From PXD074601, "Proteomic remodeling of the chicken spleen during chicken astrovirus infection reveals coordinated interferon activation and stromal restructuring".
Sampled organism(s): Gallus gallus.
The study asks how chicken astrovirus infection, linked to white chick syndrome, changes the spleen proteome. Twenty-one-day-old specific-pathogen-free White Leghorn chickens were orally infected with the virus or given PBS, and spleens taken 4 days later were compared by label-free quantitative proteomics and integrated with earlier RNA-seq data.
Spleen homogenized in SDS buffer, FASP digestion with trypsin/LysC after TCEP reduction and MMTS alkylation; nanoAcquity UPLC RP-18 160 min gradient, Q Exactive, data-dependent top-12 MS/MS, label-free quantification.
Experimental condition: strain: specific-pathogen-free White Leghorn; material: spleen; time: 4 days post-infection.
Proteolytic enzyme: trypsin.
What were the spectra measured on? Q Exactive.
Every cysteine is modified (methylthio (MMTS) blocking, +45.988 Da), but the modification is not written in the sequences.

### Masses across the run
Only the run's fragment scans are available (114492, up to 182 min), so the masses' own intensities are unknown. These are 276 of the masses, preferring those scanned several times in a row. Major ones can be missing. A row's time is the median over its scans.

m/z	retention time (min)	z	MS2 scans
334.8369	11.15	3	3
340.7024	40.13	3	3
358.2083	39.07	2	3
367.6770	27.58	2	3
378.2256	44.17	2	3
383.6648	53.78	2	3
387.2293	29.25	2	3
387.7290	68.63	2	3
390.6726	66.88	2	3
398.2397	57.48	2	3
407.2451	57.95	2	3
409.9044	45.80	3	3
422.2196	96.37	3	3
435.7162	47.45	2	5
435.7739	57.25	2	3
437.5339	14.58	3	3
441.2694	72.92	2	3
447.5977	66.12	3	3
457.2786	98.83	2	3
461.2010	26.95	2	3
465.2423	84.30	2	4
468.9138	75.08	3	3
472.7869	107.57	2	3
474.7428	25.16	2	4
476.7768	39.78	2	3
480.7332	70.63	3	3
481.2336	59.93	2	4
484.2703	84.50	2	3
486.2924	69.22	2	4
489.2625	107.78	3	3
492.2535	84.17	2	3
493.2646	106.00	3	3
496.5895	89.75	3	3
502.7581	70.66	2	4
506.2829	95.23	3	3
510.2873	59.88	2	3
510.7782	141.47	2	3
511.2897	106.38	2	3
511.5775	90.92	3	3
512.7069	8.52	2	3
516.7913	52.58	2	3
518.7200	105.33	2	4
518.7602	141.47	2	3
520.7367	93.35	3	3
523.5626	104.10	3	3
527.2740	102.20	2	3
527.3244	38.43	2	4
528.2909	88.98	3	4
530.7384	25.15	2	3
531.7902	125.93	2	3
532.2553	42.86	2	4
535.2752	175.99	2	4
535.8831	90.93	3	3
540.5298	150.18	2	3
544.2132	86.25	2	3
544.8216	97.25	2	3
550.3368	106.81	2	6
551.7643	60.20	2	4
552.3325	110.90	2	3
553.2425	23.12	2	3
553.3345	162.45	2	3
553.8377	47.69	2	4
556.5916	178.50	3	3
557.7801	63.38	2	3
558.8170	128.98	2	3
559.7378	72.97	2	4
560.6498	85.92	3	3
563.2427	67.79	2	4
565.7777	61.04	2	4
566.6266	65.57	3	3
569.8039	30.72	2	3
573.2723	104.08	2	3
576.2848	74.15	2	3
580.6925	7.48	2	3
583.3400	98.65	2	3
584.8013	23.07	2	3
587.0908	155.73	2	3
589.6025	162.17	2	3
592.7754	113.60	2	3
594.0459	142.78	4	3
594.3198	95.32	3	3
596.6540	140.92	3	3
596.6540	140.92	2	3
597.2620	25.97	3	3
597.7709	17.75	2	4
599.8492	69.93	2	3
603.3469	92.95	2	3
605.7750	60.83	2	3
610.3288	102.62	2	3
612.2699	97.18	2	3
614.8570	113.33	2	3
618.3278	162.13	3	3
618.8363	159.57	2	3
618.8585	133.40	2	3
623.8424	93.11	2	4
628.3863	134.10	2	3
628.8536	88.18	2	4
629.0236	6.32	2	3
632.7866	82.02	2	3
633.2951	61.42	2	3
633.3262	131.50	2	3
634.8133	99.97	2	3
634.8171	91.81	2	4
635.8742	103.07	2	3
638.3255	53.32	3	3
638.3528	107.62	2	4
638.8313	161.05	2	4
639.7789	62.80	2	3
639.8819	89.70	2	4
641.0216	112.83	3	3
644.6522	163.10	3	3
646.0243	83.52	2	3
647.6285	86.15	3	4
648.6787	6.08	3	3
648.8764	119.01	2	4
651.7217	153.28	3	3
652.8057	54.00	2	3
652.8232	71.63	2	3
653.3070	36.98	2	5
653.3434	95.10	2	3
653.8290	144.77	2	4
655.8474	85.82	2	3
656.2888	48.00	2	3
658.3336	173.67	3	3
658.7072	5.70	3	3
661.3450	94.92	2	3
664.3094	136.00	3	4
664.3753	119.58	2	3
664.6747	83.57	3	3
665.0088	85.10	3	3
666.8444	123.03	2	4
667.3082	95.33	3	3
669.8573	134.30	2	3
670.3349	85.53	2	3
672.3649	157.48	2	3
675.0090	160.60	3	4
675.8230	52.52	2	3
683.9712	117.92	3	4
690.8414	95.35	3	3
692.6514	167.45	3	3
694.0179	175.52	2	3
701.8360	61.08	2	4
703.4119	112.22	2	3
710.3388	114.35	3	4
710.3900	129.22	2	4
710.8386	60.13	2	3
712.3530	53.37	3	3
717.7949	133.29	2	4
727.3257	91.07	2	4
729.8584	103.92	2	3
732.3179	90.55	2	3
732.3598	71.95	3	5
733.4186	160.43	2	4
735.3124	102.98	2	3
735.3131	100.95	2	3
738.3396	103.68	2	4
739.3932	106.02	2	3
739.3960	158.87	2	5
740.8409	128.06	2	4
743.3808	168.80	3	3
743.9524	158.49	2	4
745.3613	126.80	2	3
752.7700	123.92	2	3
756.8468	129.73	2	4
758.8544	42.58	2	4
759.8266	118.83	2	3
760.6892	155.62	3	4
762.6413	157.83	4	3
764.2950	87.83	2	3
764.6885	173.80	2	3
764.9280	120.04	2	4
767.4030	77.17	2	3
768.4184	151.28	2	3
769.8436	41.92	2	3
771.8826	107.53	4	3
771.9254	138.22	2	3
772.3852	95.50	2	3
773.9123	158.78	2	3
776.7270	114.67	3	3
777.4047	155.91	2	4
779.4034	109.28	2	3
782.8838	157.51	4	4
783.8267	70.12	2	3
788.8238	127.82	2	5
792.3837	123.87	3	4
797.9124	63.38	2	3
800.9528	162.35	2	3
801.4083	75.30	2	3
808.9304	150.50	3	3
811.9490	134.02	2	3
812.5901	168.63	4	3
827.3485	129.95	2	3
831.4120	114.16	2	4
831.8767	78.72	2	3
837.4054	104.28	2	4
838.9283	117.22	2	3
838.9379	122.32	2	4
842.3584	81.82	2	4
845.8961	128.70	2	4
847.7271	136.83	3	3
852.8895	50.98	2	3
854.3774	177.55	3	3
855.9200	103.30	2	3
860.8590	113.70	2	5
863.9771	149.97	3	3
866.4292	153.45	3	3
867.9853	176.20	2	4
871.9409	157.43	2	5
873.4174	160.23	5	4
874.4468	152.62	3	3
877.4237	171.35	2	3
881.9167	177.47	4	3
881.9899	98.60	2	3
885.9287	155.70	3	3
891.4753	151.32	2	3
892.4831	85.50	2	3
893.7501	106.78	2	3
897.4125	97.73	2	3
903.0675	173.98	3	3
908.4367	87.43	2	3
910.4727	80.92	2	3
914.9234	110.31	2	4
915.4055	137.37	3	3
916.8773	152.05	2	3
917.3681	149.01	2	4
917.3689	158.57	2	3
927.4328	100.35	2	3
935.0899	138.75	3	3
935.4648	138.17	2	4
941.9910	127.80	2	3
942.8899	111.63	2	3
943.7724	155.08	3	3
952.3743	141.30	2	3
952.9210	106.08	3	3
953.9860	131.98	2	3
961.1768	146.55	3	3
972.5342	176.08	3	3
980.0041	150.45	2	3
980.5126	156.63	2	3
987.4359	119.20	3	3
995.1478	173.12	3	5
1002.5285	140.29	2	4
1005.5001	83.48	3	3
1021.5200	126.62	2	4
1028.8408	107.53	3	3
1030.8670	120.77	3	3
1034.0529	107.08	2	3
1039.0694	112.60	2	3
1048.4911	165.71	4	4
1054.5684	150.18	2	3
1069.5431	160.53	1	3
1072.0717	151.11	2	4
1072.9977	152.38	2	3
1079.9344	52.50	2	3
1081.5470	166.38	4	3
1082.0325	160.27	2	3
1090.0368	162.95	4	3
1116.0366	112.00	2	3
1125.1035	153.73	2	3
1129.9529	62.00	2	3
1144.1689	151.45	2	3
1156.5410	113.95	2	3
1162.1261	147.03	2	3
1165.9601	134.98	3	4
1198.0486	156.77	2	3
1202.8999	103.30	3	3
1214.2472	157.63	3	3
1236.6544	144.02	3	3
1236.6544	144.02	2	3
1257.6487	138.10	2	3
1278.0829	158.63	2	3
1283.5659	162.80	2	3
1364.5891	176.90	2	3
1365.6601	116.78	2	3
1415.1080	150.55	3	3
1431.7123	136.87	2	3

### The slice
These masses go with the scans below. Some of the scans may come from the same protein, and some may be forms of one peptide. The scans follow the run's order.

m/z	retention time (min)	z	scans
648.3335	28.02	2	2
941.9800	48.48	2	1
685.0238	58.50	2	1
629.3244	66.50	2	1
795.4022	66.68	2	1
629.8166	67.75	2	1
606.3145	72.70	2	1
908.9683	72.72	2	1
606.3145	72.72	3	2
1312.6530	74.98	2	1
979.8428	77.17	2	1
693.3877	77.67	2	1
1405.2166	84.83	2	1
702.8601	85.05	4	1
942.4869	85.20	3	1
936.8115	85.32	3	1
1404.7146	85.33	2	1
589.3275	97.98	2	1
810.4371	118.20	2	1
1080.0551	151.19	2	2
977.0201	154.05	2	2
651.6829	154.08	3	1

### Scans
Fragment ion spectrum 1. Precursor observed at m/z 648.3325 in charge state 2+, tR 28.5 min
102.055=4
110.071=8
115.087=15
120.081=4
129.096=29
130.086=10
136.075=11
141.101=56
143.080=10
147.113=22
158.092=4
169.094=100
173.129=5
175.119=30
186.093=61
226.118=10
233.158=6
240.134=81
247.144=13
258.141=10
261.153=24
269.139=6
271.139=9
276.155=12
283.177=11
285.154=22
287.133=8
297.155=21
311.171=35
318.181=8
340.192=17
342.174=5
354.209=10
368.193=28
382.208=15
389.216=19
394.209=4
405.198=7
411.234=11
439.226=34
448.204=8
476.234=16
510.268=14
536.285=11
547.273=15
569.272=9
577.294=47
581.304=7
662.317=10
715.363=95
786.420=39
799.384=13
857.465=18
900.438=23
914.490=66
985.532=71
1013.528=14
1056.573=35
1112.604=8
Best hit: AAPAAGAAPAAAEEK (confidence 0.99)
Protein: Large ribosomal subunit protein P2 (RPLP2, A0A1D5PMT8)
Peak labels:
102.055 → imm(E)
115.087 → a2
130.086 → y1-NH3
143.080 → b2
147.113 → y1
240.134 → b3
258.141 → y2-H2O
271.139 → int. AAGA
276.155 → y2
283.177 → a4
297.155 → int. PAAG
311.171 → b4
368.193 → int. PAAGA
382.208 → b5
405.198 → y3
411.234 → a6
439.226 → b6
476.234 → y4
510.268 → b7
547.273 → y5
577.294 → y13++
581.304 → b8
715.363 → y7

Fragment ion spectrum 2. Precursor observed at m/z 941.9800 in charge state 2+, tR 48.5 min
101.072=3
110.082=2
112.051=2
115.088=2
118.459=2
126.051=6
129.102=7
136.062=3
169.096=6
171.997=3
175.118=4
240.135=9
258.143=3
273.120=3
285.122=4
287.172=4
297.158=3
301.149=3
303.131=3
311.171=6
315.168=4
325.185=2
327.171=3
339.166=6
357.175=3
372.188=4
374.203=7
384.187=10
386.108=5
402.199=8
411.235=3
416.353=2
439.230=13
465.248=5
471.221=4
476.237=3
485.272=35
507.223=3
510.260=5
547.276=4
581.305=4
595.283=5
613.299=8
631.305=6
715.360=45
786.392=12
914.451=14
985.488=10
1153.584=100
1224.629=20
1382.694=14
Relative to scan 1, this peptide measures about 587.30 Da heavier. The peaks in common include scan 1's y4, y5 and y7.
Best hit: VSTGGVSAAPAAGAAPAAAEEK (confidence 0.90)
Protein: Large ribosomal subunit protein P2 (RPLP2, A0A1D5PMT8)
Peak labels:
129.102 → y1-H2O
169.096 → b2-H2O
240.135 → int. AAP
258.143 → y2-H2O
297.158 → int. PAAG
301.149 → int. GGVS
303.131 → int. STGG
311.171 → int. AAPA
315.168 → int. TGGV
327.171 → b4-H2O
374.203 → a5
384.187 → b5-H2O
402.199 → b5
439.230 → int. PAAGAA
476.237 → y4
547.276 → y5
715.360 → y7
786.392 → y8
914.451 → y10
985.488 → y11
1153.584 → y13
1224.629 → y14
1382.694 → y16

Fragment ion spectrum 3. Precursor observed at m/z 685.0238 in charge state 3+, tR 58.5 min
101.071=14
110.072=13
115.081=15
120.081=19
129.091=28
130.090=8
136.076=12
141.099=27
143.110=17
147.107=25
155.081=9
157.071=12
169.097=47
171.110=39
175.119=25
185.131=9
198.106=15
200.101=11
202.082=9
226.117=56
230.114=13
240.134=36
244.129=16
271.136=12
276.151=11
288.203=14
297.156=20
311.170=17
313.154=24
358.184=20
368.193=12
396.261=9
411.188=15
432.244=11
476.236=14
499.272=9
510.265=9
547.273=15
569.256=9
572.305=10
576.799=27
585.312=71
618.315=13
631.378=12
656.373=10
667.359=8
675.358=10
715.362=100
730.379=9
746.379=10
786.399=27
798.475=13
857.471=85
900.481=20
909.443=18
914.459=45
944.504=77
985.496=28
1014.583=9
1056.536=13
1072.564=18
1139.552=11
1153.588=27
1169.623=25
Compared with scan 2, this peptide measures about 170.10 Da heavier. The peaks in common include that scan's y4, y5, y7, y8, y10, y11 and y13. Moved by the same mass: scan 2's b5 to 572.305 (b7 here).
Best hit: VAVSTGGVSAAPAAGAAPAAAEEK (confidence 0.99)
Protein: Large ribosomal subunit protein P2 (RPLP2, A0A1D5PMT8)
Peak labels:
200.101 → int. AAG
226.117 → int. GVS-H2O
230.114 → int. SAA
240.134 → int. AAP
244.129 → int. GVS
297.156 → int. PAAG
311.170 → int. AAPA
358.184 → y7++
368.193 → int. PAAGA
476.236 → y4
547.273 → y5
569.256 → int. PAAAEE
572.305 → b7
618.315 → y6
715.362 → y7
786.399 → y8
900.481 → b11
914.459 → y10
985.496 → y11
1056.536 → y12
1153.588 → y13

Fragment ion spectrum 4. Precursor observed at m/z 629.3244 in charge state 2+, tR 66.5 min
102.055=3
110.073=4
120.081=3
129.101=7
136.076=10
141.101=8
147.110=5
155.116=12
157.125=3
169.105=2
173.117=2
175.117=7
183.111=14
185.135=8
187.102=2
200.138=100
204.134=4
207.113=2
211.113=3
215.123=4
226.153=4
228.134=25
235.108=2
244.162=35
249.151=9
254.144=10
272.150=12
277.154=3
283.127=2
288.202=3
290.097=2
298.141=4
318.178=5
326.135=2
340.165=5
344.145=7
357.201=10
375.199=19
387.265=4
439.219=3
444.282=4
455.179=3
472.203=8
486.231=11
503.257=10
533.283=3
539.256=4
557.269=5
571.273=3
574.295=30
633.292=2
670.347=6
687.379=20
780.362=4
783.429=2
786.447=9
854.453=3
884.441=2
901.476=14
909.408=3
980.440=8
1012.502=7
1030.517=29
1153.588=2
Best hit: NIEDVIAQGNGK (confidence 0.99)
Protein: Large ribosomal subunit protein P2 (RPLP2, A0A1D5PMT8)
Peak labels:
102.055 → imm(E)
129.101 → y1-H2O
200.138 → a2
204.134 → y2
228.134 → b2
318.178 → y3
326.135 → int. EDV-H2O
344.145 → int. EDV
375.199 → y4
455.179 → b4-NH3
472.203 → b4
486.231 → y5-NH3
503.257 → y5
557.269 → y6-NH3
571.273 → b5
574.295 → y6
670.347 → y7-NH3
687.379 → y7
786.447 → y8
884.441 → y9-NH3
901.476 → y9
1012.502 → y10-H2O
1030.517 → y10

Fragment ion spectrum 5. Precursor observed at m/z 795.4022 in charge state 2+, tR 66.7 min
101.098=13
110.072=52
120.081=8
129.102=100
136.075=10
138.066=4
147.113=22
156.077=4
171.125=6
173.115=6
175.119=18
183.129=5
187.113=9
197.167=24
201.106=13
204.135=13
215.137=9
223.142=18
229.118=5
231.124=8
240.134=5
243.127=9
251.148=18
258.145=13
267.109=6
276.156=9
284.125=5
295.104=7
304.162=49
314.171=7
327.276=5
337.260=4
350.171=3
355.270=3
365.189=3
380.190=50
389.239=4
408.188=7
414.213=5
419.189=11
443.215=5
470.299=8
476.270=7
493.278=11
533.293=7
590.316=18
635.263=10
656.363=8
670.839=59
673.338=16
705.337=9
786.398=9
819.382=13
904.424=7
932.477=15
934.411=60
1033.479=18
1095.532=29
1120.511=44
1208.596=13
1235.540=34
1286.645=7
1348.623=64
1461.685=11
Best hit: KILDSVGIETDDER (confidence 0.99)
Protein: Large ribosomal subunit protein P2 (RPLP2, A0A1D5PMT8)
Peak labels:
175.119 → y1
304.162 → y2
327.276 → a3
337.260 → b3-H2O
355.270 → b3
419.189 → y3
470.299 → b4
635.263 → y5
786.398 → precursor-H2O++
934.411 → y8
1033.479 → y9
1120.511 → y10
1235.540 → y11
1286.645 → b12
1348.623 → y12

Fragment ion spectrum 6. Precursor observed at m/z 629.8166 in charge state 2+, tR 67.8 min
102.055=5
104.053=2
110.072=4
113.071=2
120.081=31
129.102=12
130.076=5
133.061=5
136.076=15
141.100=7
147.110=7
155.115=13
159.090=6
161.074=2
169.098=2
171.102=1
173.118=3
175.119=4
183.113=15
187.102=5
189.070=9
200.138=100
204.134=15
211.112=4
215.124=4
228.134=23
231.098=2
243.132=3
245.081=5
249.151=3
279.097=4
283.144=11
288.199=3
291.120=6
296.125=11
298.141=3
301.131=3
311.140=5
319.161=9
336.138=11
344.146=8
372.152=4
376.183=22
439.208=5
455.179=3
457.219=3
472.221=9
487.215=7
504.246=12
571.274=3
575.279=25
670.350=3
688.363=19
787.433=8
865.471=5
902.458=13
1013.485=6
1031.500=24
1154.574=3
Compared with scan 4, the neutral mass is about 0.98 Da heavier. Recurring here: that scan's b2, b5 and y2. Moved by the same mass: that scan's y3 to 319.161, y4 to 376.183, y5 to 504.246, y6 to 575.279, y7 to 688.363.
Best hit: NIEDVIAQGN(+0.98)GK (confidence 0.99)
Protein: Large ribosomal subunit protein P2 (RPLP2, A0A1D5PMT8)
Peak labels:
102.055 → imm(E)
129.102 → y1-H2O
200.138 → a2
204.134 → y2
228.134 → b2
243.132 → int. IE
319.161 → y3
344.146 → int. EDV
372.152 → int. AQGN(+0.98)
376.183 → y4
455.179 → b4-NH3
487.215 → y5-NH3
504.246 → y5
571.274 → b5
575.279 → y6
688.363 → y7
787.433 → y8
902.458 → y9
1013.485 → y10-H2O
1031.500 → y10

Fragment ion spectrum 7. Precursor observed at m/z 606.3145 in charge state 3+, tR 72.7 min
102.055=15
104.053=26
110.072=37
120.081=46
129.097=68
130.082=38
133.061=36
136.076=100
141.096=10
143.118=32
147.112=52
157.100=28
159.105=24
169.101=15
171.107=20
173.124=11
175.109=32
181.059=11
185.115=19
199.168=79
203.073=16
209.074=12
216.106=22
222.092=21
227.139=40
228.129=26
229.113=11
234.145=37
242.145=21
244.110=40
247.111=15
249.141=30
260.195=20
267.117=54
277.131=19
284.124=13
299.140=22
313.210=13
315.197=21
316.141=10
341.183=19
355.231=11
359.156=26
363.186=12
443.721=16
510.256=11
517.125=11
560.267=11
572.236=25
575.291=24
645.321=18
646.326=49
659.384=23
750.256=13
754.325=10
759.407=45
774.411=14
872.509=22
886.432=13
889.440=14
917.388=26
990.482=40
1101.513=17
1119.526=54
Best hit: ILDSVGIETDDERLNK (confidence 0.90)
Protein: Large ribosomal subunit protein P2 (RPLP2, A0A1D5PMT8)
Peak labels:
102.055 → imm(E)
147.112 → y1
560.267 → y9++
645.321 → y11++
659.384 → y5
774.411 → y6
889.440 → y7
990.482 → y8
1101.513 → y9-H2O
1119.526 → y9

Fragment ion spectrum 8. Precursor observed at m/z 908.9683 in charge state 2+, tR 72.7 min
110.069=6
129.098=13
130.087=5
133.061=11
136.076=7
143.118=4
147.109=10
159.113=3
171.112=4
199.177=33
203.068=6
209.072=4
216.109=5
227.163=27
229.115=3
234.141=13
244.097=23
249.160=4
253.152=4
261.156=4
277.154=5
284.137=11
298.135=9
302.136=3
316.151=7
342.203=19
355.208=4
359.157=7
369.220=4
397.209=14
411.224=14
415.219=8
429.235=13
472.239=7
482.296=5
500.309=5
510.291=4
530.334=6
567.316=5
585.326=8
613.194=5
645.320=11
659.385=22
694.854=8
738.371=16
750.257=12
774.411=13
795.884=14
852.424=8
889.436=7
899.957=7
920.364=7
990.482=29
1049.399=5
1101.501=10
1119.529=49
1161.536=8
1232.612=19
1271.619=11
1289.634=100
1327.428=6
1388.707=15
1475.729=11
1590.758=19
Same neutral mass as scan 7, in a different charge state and at about the same time. Shared peaks include scan 7's y5, y6, y7, y8, y9 and y11++.
Best hit: ILDSVGIETDDERLNK (confidence 0.99)
Protein: Large ribosomal subunit protein P2 (RPLP2, A0A1D5PMT8)
Peak labels:
130.087 → y1-NH3
143.118 → int. GI-CO
171.112 → int. GI
203.068 → int. DS
261.156 → y2
302.136 → int. DSV
316.151 → int. LDS
342.203 → b3
359.157 → int. DSVG
411.224 → b4-H2O
415.219 → int. LDSV
429.235 → b4
510.291 → b5-H2O
567.316 → b6-H2O
585.326 → b6
645.320 → y11++
659.385 → y5
694.854 → y12++
738.371 → y13++
774.411 → y6
795.884 → y14++
852.424 → y15++
889.436 → y7
899.957 → precursor-H2O++
990.482 → y8
1119.529 → y9
1232.612 → y10
1271.619 → y11-H2O
1289.634 → y11
1388.707 → y12
1475.729 → y13
1590.758 → y14

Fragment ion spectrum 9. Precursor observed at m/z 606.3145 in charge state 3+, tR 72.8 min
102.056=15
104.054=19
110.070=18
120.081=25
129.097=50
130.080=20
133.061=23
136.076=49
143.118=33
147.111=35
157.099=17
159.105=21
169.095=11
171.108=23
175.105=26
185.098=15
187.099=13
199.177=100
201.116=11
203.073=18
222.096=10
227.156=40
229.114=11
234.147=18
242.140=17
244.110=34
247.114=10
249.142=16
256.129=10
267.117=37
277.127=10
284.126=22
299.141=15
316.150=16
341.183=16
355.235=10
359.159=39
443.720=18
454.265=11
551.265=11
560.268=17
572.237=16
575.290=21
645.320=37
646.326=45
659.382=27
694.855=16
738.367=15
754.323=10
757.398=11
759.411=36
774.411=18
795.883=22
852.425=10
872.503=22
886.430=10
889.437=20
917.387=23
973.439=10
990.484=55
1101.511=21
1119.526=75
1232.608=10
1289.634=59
The same precursor as scan 7 and at about the same time. Shared peaks include scan 7's y1, y5, y6, y7, y8, y9, y9++ and y11++.
Best hit: ILDSVGIETDDERLNK (confidence 0.99)
Protein: Large ribosomal subunit protein P2 (RPLP2, A0A1D5PMT8)
Peak labels:
102.056 → imm(E)
147.111 → y1
316.150 → int. LDS
359.159 → int. DSVG
551.265 → y9-H2O++
560.268 → y9++
645.320 → y11++
659.382 → y5
694.855 → y12++
738.367 → y13++
774.411 → y6
795.883 → y14++
852.425 → y15++
889.437 → y7
990.484 → y8
1101.511 → y9-H2O
1119.526 → y9
1232.608 → y10
1289.634 → y11

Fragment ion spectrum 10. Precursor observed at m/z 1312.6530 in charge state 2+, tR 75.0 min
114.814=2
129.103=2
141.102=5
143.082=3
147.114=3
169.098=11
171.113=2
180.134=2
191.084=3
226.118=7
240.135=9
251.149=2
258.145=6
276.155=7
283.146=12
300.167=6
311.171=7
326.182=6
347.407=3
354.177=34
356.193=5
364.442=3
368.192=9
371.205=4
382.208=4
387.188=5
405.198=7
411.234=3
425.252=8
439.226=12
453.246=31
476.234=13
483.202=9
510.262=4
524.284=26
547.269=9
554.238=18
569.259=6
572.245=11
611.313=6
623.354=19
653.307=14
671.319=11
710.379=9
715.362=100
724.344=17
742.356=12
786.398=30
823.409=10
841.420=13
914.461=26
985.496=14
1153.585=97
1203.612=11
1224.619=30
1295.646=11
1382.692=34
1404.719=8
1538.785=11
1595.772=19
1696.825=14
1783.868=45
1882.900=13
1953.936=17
Relative to scan 3, this peptide measures about 571.24 Da heavier. The peaks in common include that scan's y4, y5, y7, y8, y10, y11 and y13.
Best hit: SMPAGGAVAVSTGGVSAAPAAGAAPAAAEEK (confidence 0.99)
Protein: Large ribosomal subunit protein P2 (RPLP2, A0A1D5PMT8)
Peak labels:
129.103 → y1-H2O
141.102 → int. PA-CO
143.082 → int. AA
147.114 → y1
169.098 → int. PA
171.113 → int. AV
191.084 → a2
226.118 → int. PAG
240.135 → int. AAP
258.145 → y2-H2O
276.155 → y2
311.171 → int. AAPA
354.177 → int. PAGGA
368.192 → int. PAAGA
387.188 → y3-H2O
405.198 → y3
439.226 → int. PAAGAA
453.246 → int. PAGGAV
476.234 → y4
483.202 → b6-H2O
547.269 → y5
554.238 → b7-H2O
569.259 → int. PAAAEE
572.245 → b7
653.307 → b8-H2O
671.319 → b8
715.362 → y7
724.344 → b9-H2O
742.356 → b9
786.398 → y8
823.409 → b10-H2O
841.420 → b10
914.461 → y10
985.496 → y11
1153.585 → y13
1203.612 → y29++
1224.619 → y14
1295.646 → y15
1382.692 → y16
1538.785 → y18
1696.825 → y20
1783.868 → y21

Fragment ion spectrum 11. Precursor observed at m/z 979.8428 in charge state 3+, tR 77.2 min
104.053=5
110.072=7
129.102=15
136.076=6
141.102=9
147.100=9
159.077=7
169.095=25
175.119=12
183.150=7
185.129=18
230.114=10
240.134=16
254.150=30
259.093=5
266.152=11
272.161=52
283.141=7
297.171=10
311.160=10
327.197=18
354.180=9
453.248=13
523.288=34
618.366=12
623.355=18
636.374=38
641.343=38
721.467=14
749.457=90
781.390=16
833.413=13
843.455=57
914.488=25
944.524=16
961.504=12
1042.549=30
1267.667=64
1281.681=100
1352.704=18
Best hit: LASMPAGGAVAVSTGGVSAAPAAGAAPAAAEEKK isolated at M+1 (confidence 0.60)
Protein: Large ribosomal subunit protein P2 (RPLP2, A0A1D5PMT8), if the peptide is right
Peak labels:
104.053 → imm(M)
129.102 → y1-H2O
159.077 → int. AS
185.129 → b2
230.114 → int. SAA
240.134 → int. AAP
254.150 → b3-H2O
259.093 → int. EE
272.161 → b3
283.141 → int. PAGG
453.248 → int. PAGGAV
641.343 → y14++
843.455 → y8
914.488 → y9
1042.549 → y11
1267.667 → y30++
1281.681 → y14
1352.704 → y15

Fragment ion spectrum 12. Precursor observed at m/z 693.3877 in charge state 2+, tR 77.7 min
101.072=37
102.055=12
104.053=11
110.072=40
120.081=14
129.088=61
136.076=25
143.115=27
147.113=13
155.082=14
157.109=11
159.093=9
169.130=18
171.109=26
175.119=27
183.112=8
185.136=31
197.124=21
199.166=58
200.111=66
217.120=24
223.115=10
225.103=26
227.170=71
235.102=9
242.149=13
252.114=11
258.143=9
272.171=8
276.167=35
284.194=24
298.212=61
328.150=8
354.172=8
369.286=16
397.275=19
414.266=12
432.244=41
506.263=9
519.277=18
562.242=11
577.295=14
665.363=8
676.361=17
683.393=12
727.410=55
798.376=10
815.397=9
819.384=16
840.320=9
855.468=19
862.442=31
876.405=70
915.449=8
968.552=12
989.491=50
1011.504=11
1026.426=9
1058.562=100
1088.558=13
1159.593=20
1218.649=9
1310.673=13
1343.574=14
Best hit: LLAVLGGNESPTSK (confidence 0.99)
Protein: Large ribosomal subunit protein P2 (RPLP2, A0A1D5PMT8)
Peak labels:
102.055 → imm(E)
147.113 → y1
217.120 → y2-NH3
298.212 → b3
432.244 → y4
519.277 → y5
819.384 → y8
876.405 → y9
989.491 → y10
1088.558 → y11
1159.593 → y12

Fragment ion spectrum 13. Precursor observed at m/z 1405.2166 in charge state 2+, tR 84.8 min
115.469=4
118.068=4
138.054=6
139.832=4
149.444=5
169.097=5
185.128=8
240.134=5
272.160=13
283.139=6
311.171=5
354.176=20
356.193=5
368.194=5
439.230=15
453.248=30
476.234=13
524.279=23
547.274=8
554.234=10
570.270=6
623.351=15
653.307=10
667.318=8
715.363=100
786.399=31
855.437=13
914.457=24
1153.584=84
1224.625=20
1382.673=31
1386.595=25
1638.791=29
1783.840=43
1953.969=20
Best hit: LASMPAGGAVAVSTGGVSAAPAAGAAPAAAEEK isolated at M+1 (confidence 0.90)
Protein: Large ribosomal subunit protein P2 (RPLP2, A0A1D5PMT8)
Peak labels:
169.097 → int. PA
185.128 → b2
240.134 → int. AAP
272.160 → b3
283.139 → int. PAGG
311.171 → int. AAPA
354.176 → int. PAGGA
368.194 → int. PAAGA
439.230 → int. PAAGAA
453.248 → int. PAGGAV
476.234 → y4
547.274 → y5
667.318 → b8-H2O
715.363 → y7
786.399 → y8
855.437 → b10
914.457 → y10
1153.584 → y13
1224.625 → y14
1953.969 → y23

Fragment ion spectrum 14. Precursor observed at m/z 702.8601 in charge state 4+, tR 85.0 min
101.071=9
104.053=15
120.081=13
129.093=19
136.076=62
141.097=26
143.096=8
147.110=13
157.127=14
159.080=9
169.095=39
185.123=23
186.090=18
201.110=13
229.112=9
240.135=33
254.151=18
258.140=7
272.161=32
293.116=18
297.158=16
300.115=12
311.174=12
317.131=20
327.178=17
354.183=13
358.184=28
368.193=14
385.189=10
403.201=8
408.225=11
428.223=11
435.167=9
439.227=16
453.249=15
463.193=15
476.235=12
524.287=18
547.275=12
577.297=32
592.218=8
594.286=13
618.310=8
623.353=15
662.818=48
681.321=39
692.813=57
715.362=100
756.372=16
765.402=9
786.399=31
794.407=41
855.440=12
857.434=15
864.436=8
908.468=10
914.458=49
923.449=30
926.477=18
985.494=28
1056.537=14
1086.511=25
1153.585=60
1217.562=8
Compared with scan 10, the neutral mass is about 184.12 Da heavier. Recurring here: that scan's y4, y5, y7, y8, y10, y11 and y13. Shifted by that mass: that scan's b7 to 756.372 (b9 here), b8 to 855.440 (b10 here), b9 to 926.477 (b11 here).
Best hit: LASMPAGGAVAVSTGGVSAAPAAGAAPAAAEEK (confidence 0.90)
Protein: Large ribosomal subunit protein P2 (RPLP2, A0A1D5PMT8)
Peak labels:
104.053 → imm(M)
240.135 → int. AAP
254.151 → b3-H2O
272.161 → b3
297.158 → int. PAAG
311.174 → int. AAPA
358.184 → y7++
368.193 → int. PAAGA
385.189 → b4-H2O
403.201 → b4
439.227 → int. PAAGAA
453.249 → int. PAGGAV
476.235 → y4
547.275 → y5
577.297 → y13++
618.310 → y6
715.362 → y7
756.372 → b9
786.399 → y8
855.440 → b10
857.434 → y9
908.468 → b11-H2O
914.458 → y10
926.477 → b11
985.494 → y11
1056.537 → y12
1153.585 → y13
Apparently also in the isolation window: QGMYELSADNFK/2 at m/z 701.82, with y3 408.225, y5 594.286, y6 681.321, y7 794.407, y8 923.449, y9 1086.511

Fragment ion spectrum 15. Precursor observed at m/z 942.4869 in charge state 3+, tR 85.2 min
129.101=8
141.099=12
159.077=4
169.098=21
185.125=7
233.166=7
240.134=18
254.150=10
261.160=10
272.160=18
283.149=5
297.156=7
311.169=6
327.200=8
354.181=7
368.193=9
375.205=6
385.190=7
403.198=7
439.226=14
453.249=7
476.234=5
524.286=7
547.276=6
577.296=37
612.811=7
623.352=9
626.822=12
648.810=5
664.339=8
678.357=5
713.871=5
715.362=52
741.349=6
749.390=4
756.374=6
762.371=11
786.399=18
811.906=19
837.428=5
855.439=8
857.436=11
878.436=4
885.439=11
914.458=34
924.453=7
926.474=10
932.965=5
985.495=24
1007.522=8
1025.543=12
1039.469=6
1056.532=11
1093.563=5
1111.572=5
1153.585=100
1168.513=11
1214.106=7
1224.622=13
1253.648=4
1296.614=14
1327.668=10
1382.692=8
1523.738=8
Best hit: LASMPAGGAVAVSTGGVSAAP(+15.99)AAGAAPAAAEEK isolated at M+1 (confidence 0.70) / LASMP(+15.99)AGGAVAVSTGGVSAAPAAGAAPAAAEEK isolated at M+1 (confidence 0.20)
Protein: Large ribosomal subunit protein P2 (RPLP2, A0A1D5PMT8)
Peak labels, taking the likeliest candidate:
129.101 → y1-H2O
240.134 → int. AAP
254.150 → b3-H2O
272.160 → b3
297.156 → int. GAAP
311.169 → int. AAPA
375.205 → a4
385.190 → b4-H2O
403.198 → b4
453.249 → int. PAGGAV
476.234 → y4
547.276 → y5
715.362 → y7
756.374 → b9
786.399 → y8
837.428 → b10-H2O
855.439 → b10
857.436 → y9
914.458 → y10
926.474 → b11
985.495 → y11
1025.543 → b12
1056.532 → y12
1327.668 → b16

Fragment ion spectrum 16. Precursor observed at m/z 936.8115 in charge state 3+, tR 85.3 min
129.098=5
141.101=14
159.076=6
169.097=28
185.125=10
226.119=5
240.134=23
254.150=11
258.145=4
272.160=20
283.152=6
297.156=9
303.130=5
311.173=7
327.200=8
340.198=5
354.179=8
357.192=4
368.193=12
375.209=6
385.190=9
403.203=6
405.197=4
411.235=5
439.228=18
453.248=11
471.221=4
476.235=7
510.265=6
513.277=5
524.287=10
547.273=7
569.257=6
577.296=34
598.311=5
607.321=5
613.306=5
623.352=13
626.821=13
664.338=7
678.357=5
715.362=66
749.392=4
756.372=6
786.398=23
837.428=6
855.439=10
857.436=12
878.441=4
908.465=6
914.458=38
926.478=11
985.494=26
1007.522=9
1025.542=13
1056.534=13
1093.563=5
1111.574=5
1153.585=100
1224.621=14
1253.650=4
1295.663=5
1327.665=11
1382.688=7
Same neutral mass as scan 14, at another charge and at about the same time. Recurring here: that scan's y7, y8, y9, y10, y11, y12, y13 and y13++.
Best hit: LASMPAGGAVAVSTGGVSAAPAAGAAPAAAEEK (confidence 0.99)
Protein: Large ribosomal subunit protein P2 (RPLP2, A0A1D5PMT8)
Peak labels:
141.101 → int. PA-CO
159.076 → int. AS
169.097 → int. PA
226.119 → int. PAG
240.134 → int. AAP
254.150 → b3-H2O
258.145 → y2-H2O
272.160 → b3
297.156 → int. PAAG
303.130 → int. STGG
311.173 → int. AAPA
354.179 → int. PAGGA
368.193 → int. PAAGA
385.190 → b4-H2O
403.203 → b4
405.197 → y3
439.228 → int. PAAGAA
453.248 → int. PAGGAV
476.235 → y4
547.273 → y5
569.257 → int. PAAAEE
577.296 → y13++
715.362 → y7
756.372 → b9
786.398 → y8
837.428 → b10-H2O
855.439 → b10
857.436 → y9
908.465 → b11-H2O
914.458 → y10
926.478 → b11
985.494 → y11
1025.542 → b12
1056.534 → y12
1153.585 → y13
1224.621 → y14
1295.663 → y15
1327.665 → b16
1382.688 → y16

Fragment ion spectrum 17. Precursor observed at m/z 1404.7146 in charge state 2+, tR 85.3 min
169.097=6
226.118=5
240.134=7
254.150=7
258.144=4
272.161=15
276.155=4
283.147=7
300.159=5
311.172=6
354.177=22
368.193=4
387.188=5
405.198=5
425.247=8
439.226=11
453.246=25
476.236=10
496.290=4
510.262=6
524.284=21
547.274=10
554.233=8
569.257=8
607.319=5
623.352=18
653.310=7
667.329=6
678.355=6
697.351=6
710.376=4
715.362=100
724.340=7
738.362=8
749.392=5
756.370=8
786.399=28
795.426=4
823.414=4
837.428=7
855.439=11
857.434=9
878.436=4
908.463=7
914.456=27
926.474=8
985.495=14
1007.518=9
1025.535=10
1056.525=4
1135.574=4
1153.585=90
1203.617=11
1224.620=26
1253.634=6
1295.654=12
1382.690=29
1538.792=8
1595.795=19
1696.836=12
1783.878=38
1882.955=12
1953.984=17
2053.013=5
Same neutral mass as scan 16, in a different charge state and at about the same time. The peaks in common include that scan's y9, y10, y11, y12, y13, y14, y15 and y16.
Best hit: LASMPAGGAVAVSTGGVSAAPAAGAAPAAAEEK (confidence 0.99)
Protein: Large ribosomal subunit protein P2 (RPLP2, A0A1D5PMT8)
Peak labels:
169.097 → int. PA
226.118 → int. PAG
240.134 → int. AAP
254.150 → b3-H2O
258.144 → y2-H2O
272.161 → b3
276.155 → y2
311.172 → int. AAPA
354.177 → int. PAGGA
368.193 → int. PAAGA
387.188 → y3-H2O
405.198 → y3
439.226 → int. PAAGAA
453.246 → int. PAGGAV
476.236 → y4
547.274 → y5
569.257 → int. PAAAEE
667.329 → b8-H2O
697.351 → y7-H2O
715.362 → y7
738.362 → b9-H2O
756.370 → b9
786.399 → y8
837.428 → b10-H2O
855.439 → b10
857.434 → y9
908.463 → b11-H2O
914.456 → y10
926.474 → b11
985.495 → y11
1025.535 → b12
1056.525 → y12
1135.574 → y13-H2O
1153.585 → y13
1203.617 → y29++
1224.620 → y14
1295.654 → y15
1382.690 → y16
1538.792 → y18
1595.795 → y19
1696.836 → y20
1783.878 → y21
1882.955 → y22
1953.984 → y23

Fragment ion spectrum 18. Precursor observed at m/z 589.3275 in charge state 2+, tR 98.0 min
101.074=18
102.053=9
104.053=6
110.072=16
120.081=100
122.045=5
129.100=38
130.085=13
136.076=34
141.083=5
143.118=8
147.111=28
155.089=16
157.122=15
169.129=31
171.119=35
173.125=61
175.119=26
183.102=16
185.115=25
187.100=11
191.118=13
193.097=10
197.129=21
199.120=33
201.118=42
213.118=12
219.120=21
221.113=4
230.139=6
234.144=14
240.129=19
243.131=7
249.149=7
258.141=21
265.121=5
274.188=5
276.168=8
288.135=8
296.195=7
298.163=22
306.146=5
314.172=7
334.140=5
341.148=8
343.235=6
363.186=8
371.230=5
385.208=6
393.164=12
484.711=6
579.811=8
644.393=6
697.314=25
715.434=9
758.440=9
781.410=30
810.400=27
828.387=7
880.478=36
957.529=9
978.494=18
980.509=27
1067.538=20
Best hit: TPVVASFLESK (confidence 0.98)
Protein: Secretory phospholipase A2 receptor (PLA2R1, A0A8V0ZHQ7)
Peak labels:
120.081 → imm(F)
130.085 → y1-NH3
147.111 → y1
234.144 → y2
288.135 → int. ASF-H2O
296.195 → int. PVV
306.146 → int. ASF
363.186 → y3
781.410 → y7
880.478 → y8

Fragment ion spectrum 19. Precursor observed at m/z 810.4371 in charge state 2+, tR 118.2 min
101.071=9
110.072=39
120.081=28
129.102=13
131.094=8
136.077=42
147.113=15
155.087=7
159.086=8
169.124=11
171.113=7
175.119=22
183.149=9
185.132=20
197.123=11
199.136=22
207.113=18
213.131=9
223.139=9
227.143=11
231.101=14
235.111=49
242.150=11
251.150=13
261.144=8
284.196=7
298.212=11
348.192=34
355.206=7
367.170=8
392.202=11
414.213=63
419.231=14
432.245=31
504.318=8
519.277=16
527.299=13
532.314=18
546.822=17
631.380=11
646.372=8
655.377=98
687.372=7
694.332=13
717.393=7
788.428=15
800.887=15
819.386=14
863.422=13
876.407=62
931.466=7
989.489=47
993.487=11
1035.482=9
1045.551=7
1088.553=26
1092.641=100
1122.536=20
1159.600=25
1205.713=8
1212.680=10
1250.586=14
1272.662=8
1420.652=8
Relative to scan 12, the neutral mass is about 234.10 Da heavier. Shared peaks include scan 12's y1, y4, y5, y8, y9, y10, y11 and y12. Shifted by that mass: that scan's b3 to 532.314 (b5 here).
Best hit: AYLLAVLGGNESPTSK (confidence 0.99)
Protein: Large ribosomal subunit protein P2 (RPLP2, A0A1D5PMT8)
Peak labels:
129.102 → y1-H2O
136.077 → imm(Y)
147.113 → y1
207.113 → a2
235.111 → b2
284.196 → int. LAV
298.212 → int. LLA
348.192 → b3
432.245 → y4
504.318 → a5
519.277 → y5
532.314 → b5
631.380 → b6
819.386 → y8
876.407 → y9
989.489 → y10
1088.553 → y11
1159.600 → y12

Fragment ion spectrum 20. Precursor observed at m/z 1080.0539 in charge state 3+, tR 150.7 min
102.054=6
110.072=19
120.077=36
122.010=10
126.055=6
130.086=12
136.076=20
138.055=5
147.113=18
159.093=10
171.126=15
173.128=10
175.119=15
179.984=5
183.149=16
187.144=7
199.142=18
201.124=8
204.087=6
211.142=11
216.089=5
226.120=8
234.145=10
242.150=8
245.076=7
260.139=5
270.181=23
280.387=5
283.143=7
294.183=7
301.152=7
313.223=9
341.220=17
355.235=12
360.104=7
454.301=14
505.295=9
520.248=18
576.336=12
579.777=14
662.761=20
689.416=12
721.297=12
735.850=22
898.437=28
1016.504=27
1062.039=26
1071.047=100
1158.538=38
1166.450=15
Best hit: unidentified

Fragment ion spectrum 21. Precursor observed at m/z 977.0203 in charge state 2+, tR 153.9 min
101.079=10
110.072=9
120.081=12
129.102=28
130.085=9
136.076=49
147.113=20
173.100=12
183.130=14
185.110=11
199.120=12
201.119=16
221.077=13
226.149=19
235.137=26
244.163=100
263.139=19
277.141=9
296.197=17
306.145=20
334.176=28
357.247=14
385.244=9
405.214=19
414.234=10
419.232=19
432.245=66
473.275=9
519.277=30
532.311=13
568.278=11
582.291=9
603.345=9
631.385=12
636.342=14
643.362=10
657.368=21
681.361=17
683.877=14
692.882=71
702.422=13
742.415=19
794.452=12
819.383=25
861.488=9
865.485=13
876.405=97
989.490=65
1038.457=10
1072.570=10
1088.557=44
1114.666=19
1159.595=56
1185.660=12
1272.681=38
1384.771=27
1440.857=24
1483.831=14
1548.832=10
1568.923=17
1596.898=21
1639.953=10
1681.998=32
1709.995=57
Compared with scan 19, the neutral mass is about 333.17 Da heavier. Recurring here: scan 19's y1, y4, y5, y8, y9, y10, y11 and y12. Moved by the same mass: scan 19's b2 to 568.278 (b5 here), b3 to 681.361 (b6 here), b5 to 865.485 (b8 here).
Best hit: YVAAYLLAVLGGNESPTSK (confidence 0.99)
Protein: Large ribosomal subunit protein P2 (RPLP2, A0A1D5PMT8)
Peak labels:
129.102 → y1-H2O
130.085 → y1-NH3
136.076 → imm(Y)
147.113 → y1
263.139 → b2
306.145 → int. AAY
334.176 → b3
405.214 → b4
414.234 → y4-H2O
419.232 → int. AAYL
432.245 → y4
519.277 → y5
568.278 → b5
681.361 → b6
794.452 → b7
819.383 → y8
865.485 → b8
876.405 → y9
989.490 → y10
1088.557 → y11
1159.595 → y12
1272.681 → y13
1548.832 → y15

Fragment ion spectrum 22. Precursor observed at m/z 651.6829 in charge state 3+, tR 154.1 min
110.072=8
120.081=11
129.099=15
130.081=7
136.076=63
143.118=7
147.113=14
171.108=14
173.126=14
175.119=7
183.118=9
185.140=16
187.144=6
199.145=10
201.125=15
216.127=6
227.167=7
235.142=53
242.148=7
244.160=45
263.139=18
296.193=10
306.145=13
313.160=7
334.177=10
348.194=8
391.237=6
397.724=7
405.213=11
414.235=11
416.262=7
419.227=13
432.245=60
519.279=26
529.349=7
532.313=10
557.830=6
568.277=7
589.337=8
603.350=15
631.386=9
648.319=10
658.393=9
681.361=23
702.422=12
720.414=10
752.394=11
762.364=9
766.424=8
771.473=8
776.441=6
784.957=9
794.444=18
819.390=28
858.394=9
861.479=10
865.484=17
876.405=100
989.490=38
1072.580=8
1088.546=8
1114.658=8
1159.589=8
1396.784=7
Same neutral mass as scan 21, at another charge and at about the same time. The peaks in common include scan 21's b8, y1, y4, y5, y8, y9, y10 and y12.
Best hit: YVAAYLLAVLGGNESPTSK (confidence 0.99)
Protein: Large ribosomal subunit protein P2 (RPLP2, A0A1D5PMT8)
Peak labels:
136.076 → imm(Y)
147.113 → y1
235.142 → a2
242.148 → int. VAA
263.139 → b2
306.145 → int. AAY
334.177 → b3
348.194 → int. AYL
405.213 → b4
414.235 → y4-H2O
419.227 → int. AAYL
432.245 → y4
519.279 → y5
568.277 → b5
648.319 → y6
681.361 → b6
762.364 → y7
776.441 → b7-H2O
794.444 → b7
819.390 → y8
858.394 → y9-H2O
865.484 → b8
876.405 → y9
989.490 → y10
1159.589 → y12

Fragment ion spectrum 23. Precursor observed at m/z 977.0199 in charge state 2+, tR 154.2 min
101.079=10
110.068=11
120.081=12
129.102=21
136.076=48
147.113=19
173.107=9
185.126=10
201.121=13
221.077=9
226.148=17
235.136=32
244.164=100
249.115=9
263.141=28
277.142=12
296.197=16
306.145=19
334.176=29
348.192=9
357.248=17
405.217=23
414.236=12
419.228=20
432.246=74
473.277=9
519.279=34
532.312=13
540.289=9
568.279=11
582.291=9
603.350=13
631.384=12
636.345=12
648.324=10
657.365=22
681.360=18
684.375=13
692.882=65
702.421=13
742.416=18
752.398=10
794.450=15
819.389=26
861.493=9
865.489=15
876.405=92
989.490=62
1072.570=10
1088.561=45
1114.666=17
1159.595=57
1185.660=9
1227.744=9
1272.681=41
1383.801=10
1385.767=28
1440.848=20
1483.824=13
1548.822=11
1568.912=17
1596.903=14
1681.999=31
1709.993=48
Same precursor as scan 21 and at about the same time. The peaks in common include that scan's y5, y8, y9, y10, y11, y12, y13 and y15.
Best hit: YVAAYLLAVLGGNESPTSK (confidence 0.99)
Protein: Large ribosomal subunit protein P2 (RPLP2, A0A1D5PMT8)
Peak labels:
129.102 → y1-H2O
136.076 → imm(Y)
147.113 → y1
263.141 → b2
306.145 → int. AAY
334.176 → b3
348.192 → int. AYL
405.217 → b4
414.236 → y4-H2O
419.228 → int. AAYL
432.246 → y4
519.279 → y5
568.279 → b5
648.324 → y6
681.360 → b6
684.375 → y14-H2O++
794.450 → b7
819.389 → y8
865.489 → b8
876.405 → y9
989.490 → y10
1088.561 → y11
1159.595 → y12
1272.681 → y13
1385.767 → y14
1548.822 → y15

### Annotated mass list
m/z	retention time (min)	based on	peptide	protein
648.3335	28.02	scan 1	AAPAAGAAPAAAEEK	RPLP2
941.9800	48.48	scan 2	VSTGGVSAAPAAGAAPAAAEEK	RPLP2
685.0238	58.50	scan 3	VAVSTGGVSAAPAAGAAPAAAEEK	RPLP2
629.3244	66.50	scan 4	NIEDVIAQGNGK	RPLP2
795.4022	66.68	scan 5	KILDSVGIETDDER	RPLP2
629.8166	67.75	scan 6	NIEDVIAQGN(+0.98)GK	RPLP2
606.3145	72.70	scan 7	ILDSVGIETDDERLNK	RPLP2
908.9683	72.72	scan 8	ILDSVGIETDDERLNK	RPLP2
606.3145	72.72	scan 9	ILDSVGIETDDERLNK	RPLP2
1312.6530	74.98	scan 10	SMPAGGAVAVSTGGVSAAPAAGAAPAAAEEK	RPLP2
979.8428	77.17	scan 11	LASMPAGGAVAVSTGGVSAAPAAGAAPAAAEEKK isolated at M+1 (uncertain)	RPLP2, if the peptide is right
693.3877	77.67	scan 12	LLAVLGGNESPTSK	RPLP2
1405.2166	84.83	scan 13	LASMPAGGAVAVSTGGVSAAPAAGAAPAAAEEK isolated at M+1	RPLP2
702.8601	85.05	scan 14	LASMPAGGAVAVSTGGVSAAPAAGAAPAAAEEK	RPLP2
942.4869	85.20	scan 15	LASMPAGGAVAVSTGGVSAAP(+15.99)AAGAAPAAAEEK isolated at M+1 (site uncertain)	RPLP2
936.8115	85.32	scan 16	LASMPAGGAVAVSTGGVSAAPAAGAAPAAAEEK	RPLP2
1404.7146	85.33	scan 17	LASMPAGGAVAVSTGGVSAAPAAGAAPAAAEEK	RPLP2
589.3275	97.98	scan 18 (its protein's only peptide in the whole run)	TPVVASFLESK	PLA2R1 (rests on one peptide)
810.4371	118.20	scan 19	AYLLAVLGGNESPTSK	RPLP2
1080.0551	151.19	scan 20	unknown	-
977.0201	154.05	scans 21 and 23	YVAAYLLAVLGGNESPTSK	RPLP2
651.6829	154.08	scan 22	YVAAYLLAVLGGNESPTSK	RPLP2

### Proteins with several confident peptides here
- Scans 1, 2, 3, 4, 5, 6, 7, 8, 9, 10, 12, 13, 14, 15, 16, 17, 19, 21, 22 and 23: 11 peptides of Large ribosomal subunit protein P2 (RPLP2, A0A1D5PMT8). These scans cover residues 3-21, 25-41 and 50-94 of its 115 residues. Scan 11 may belong here too.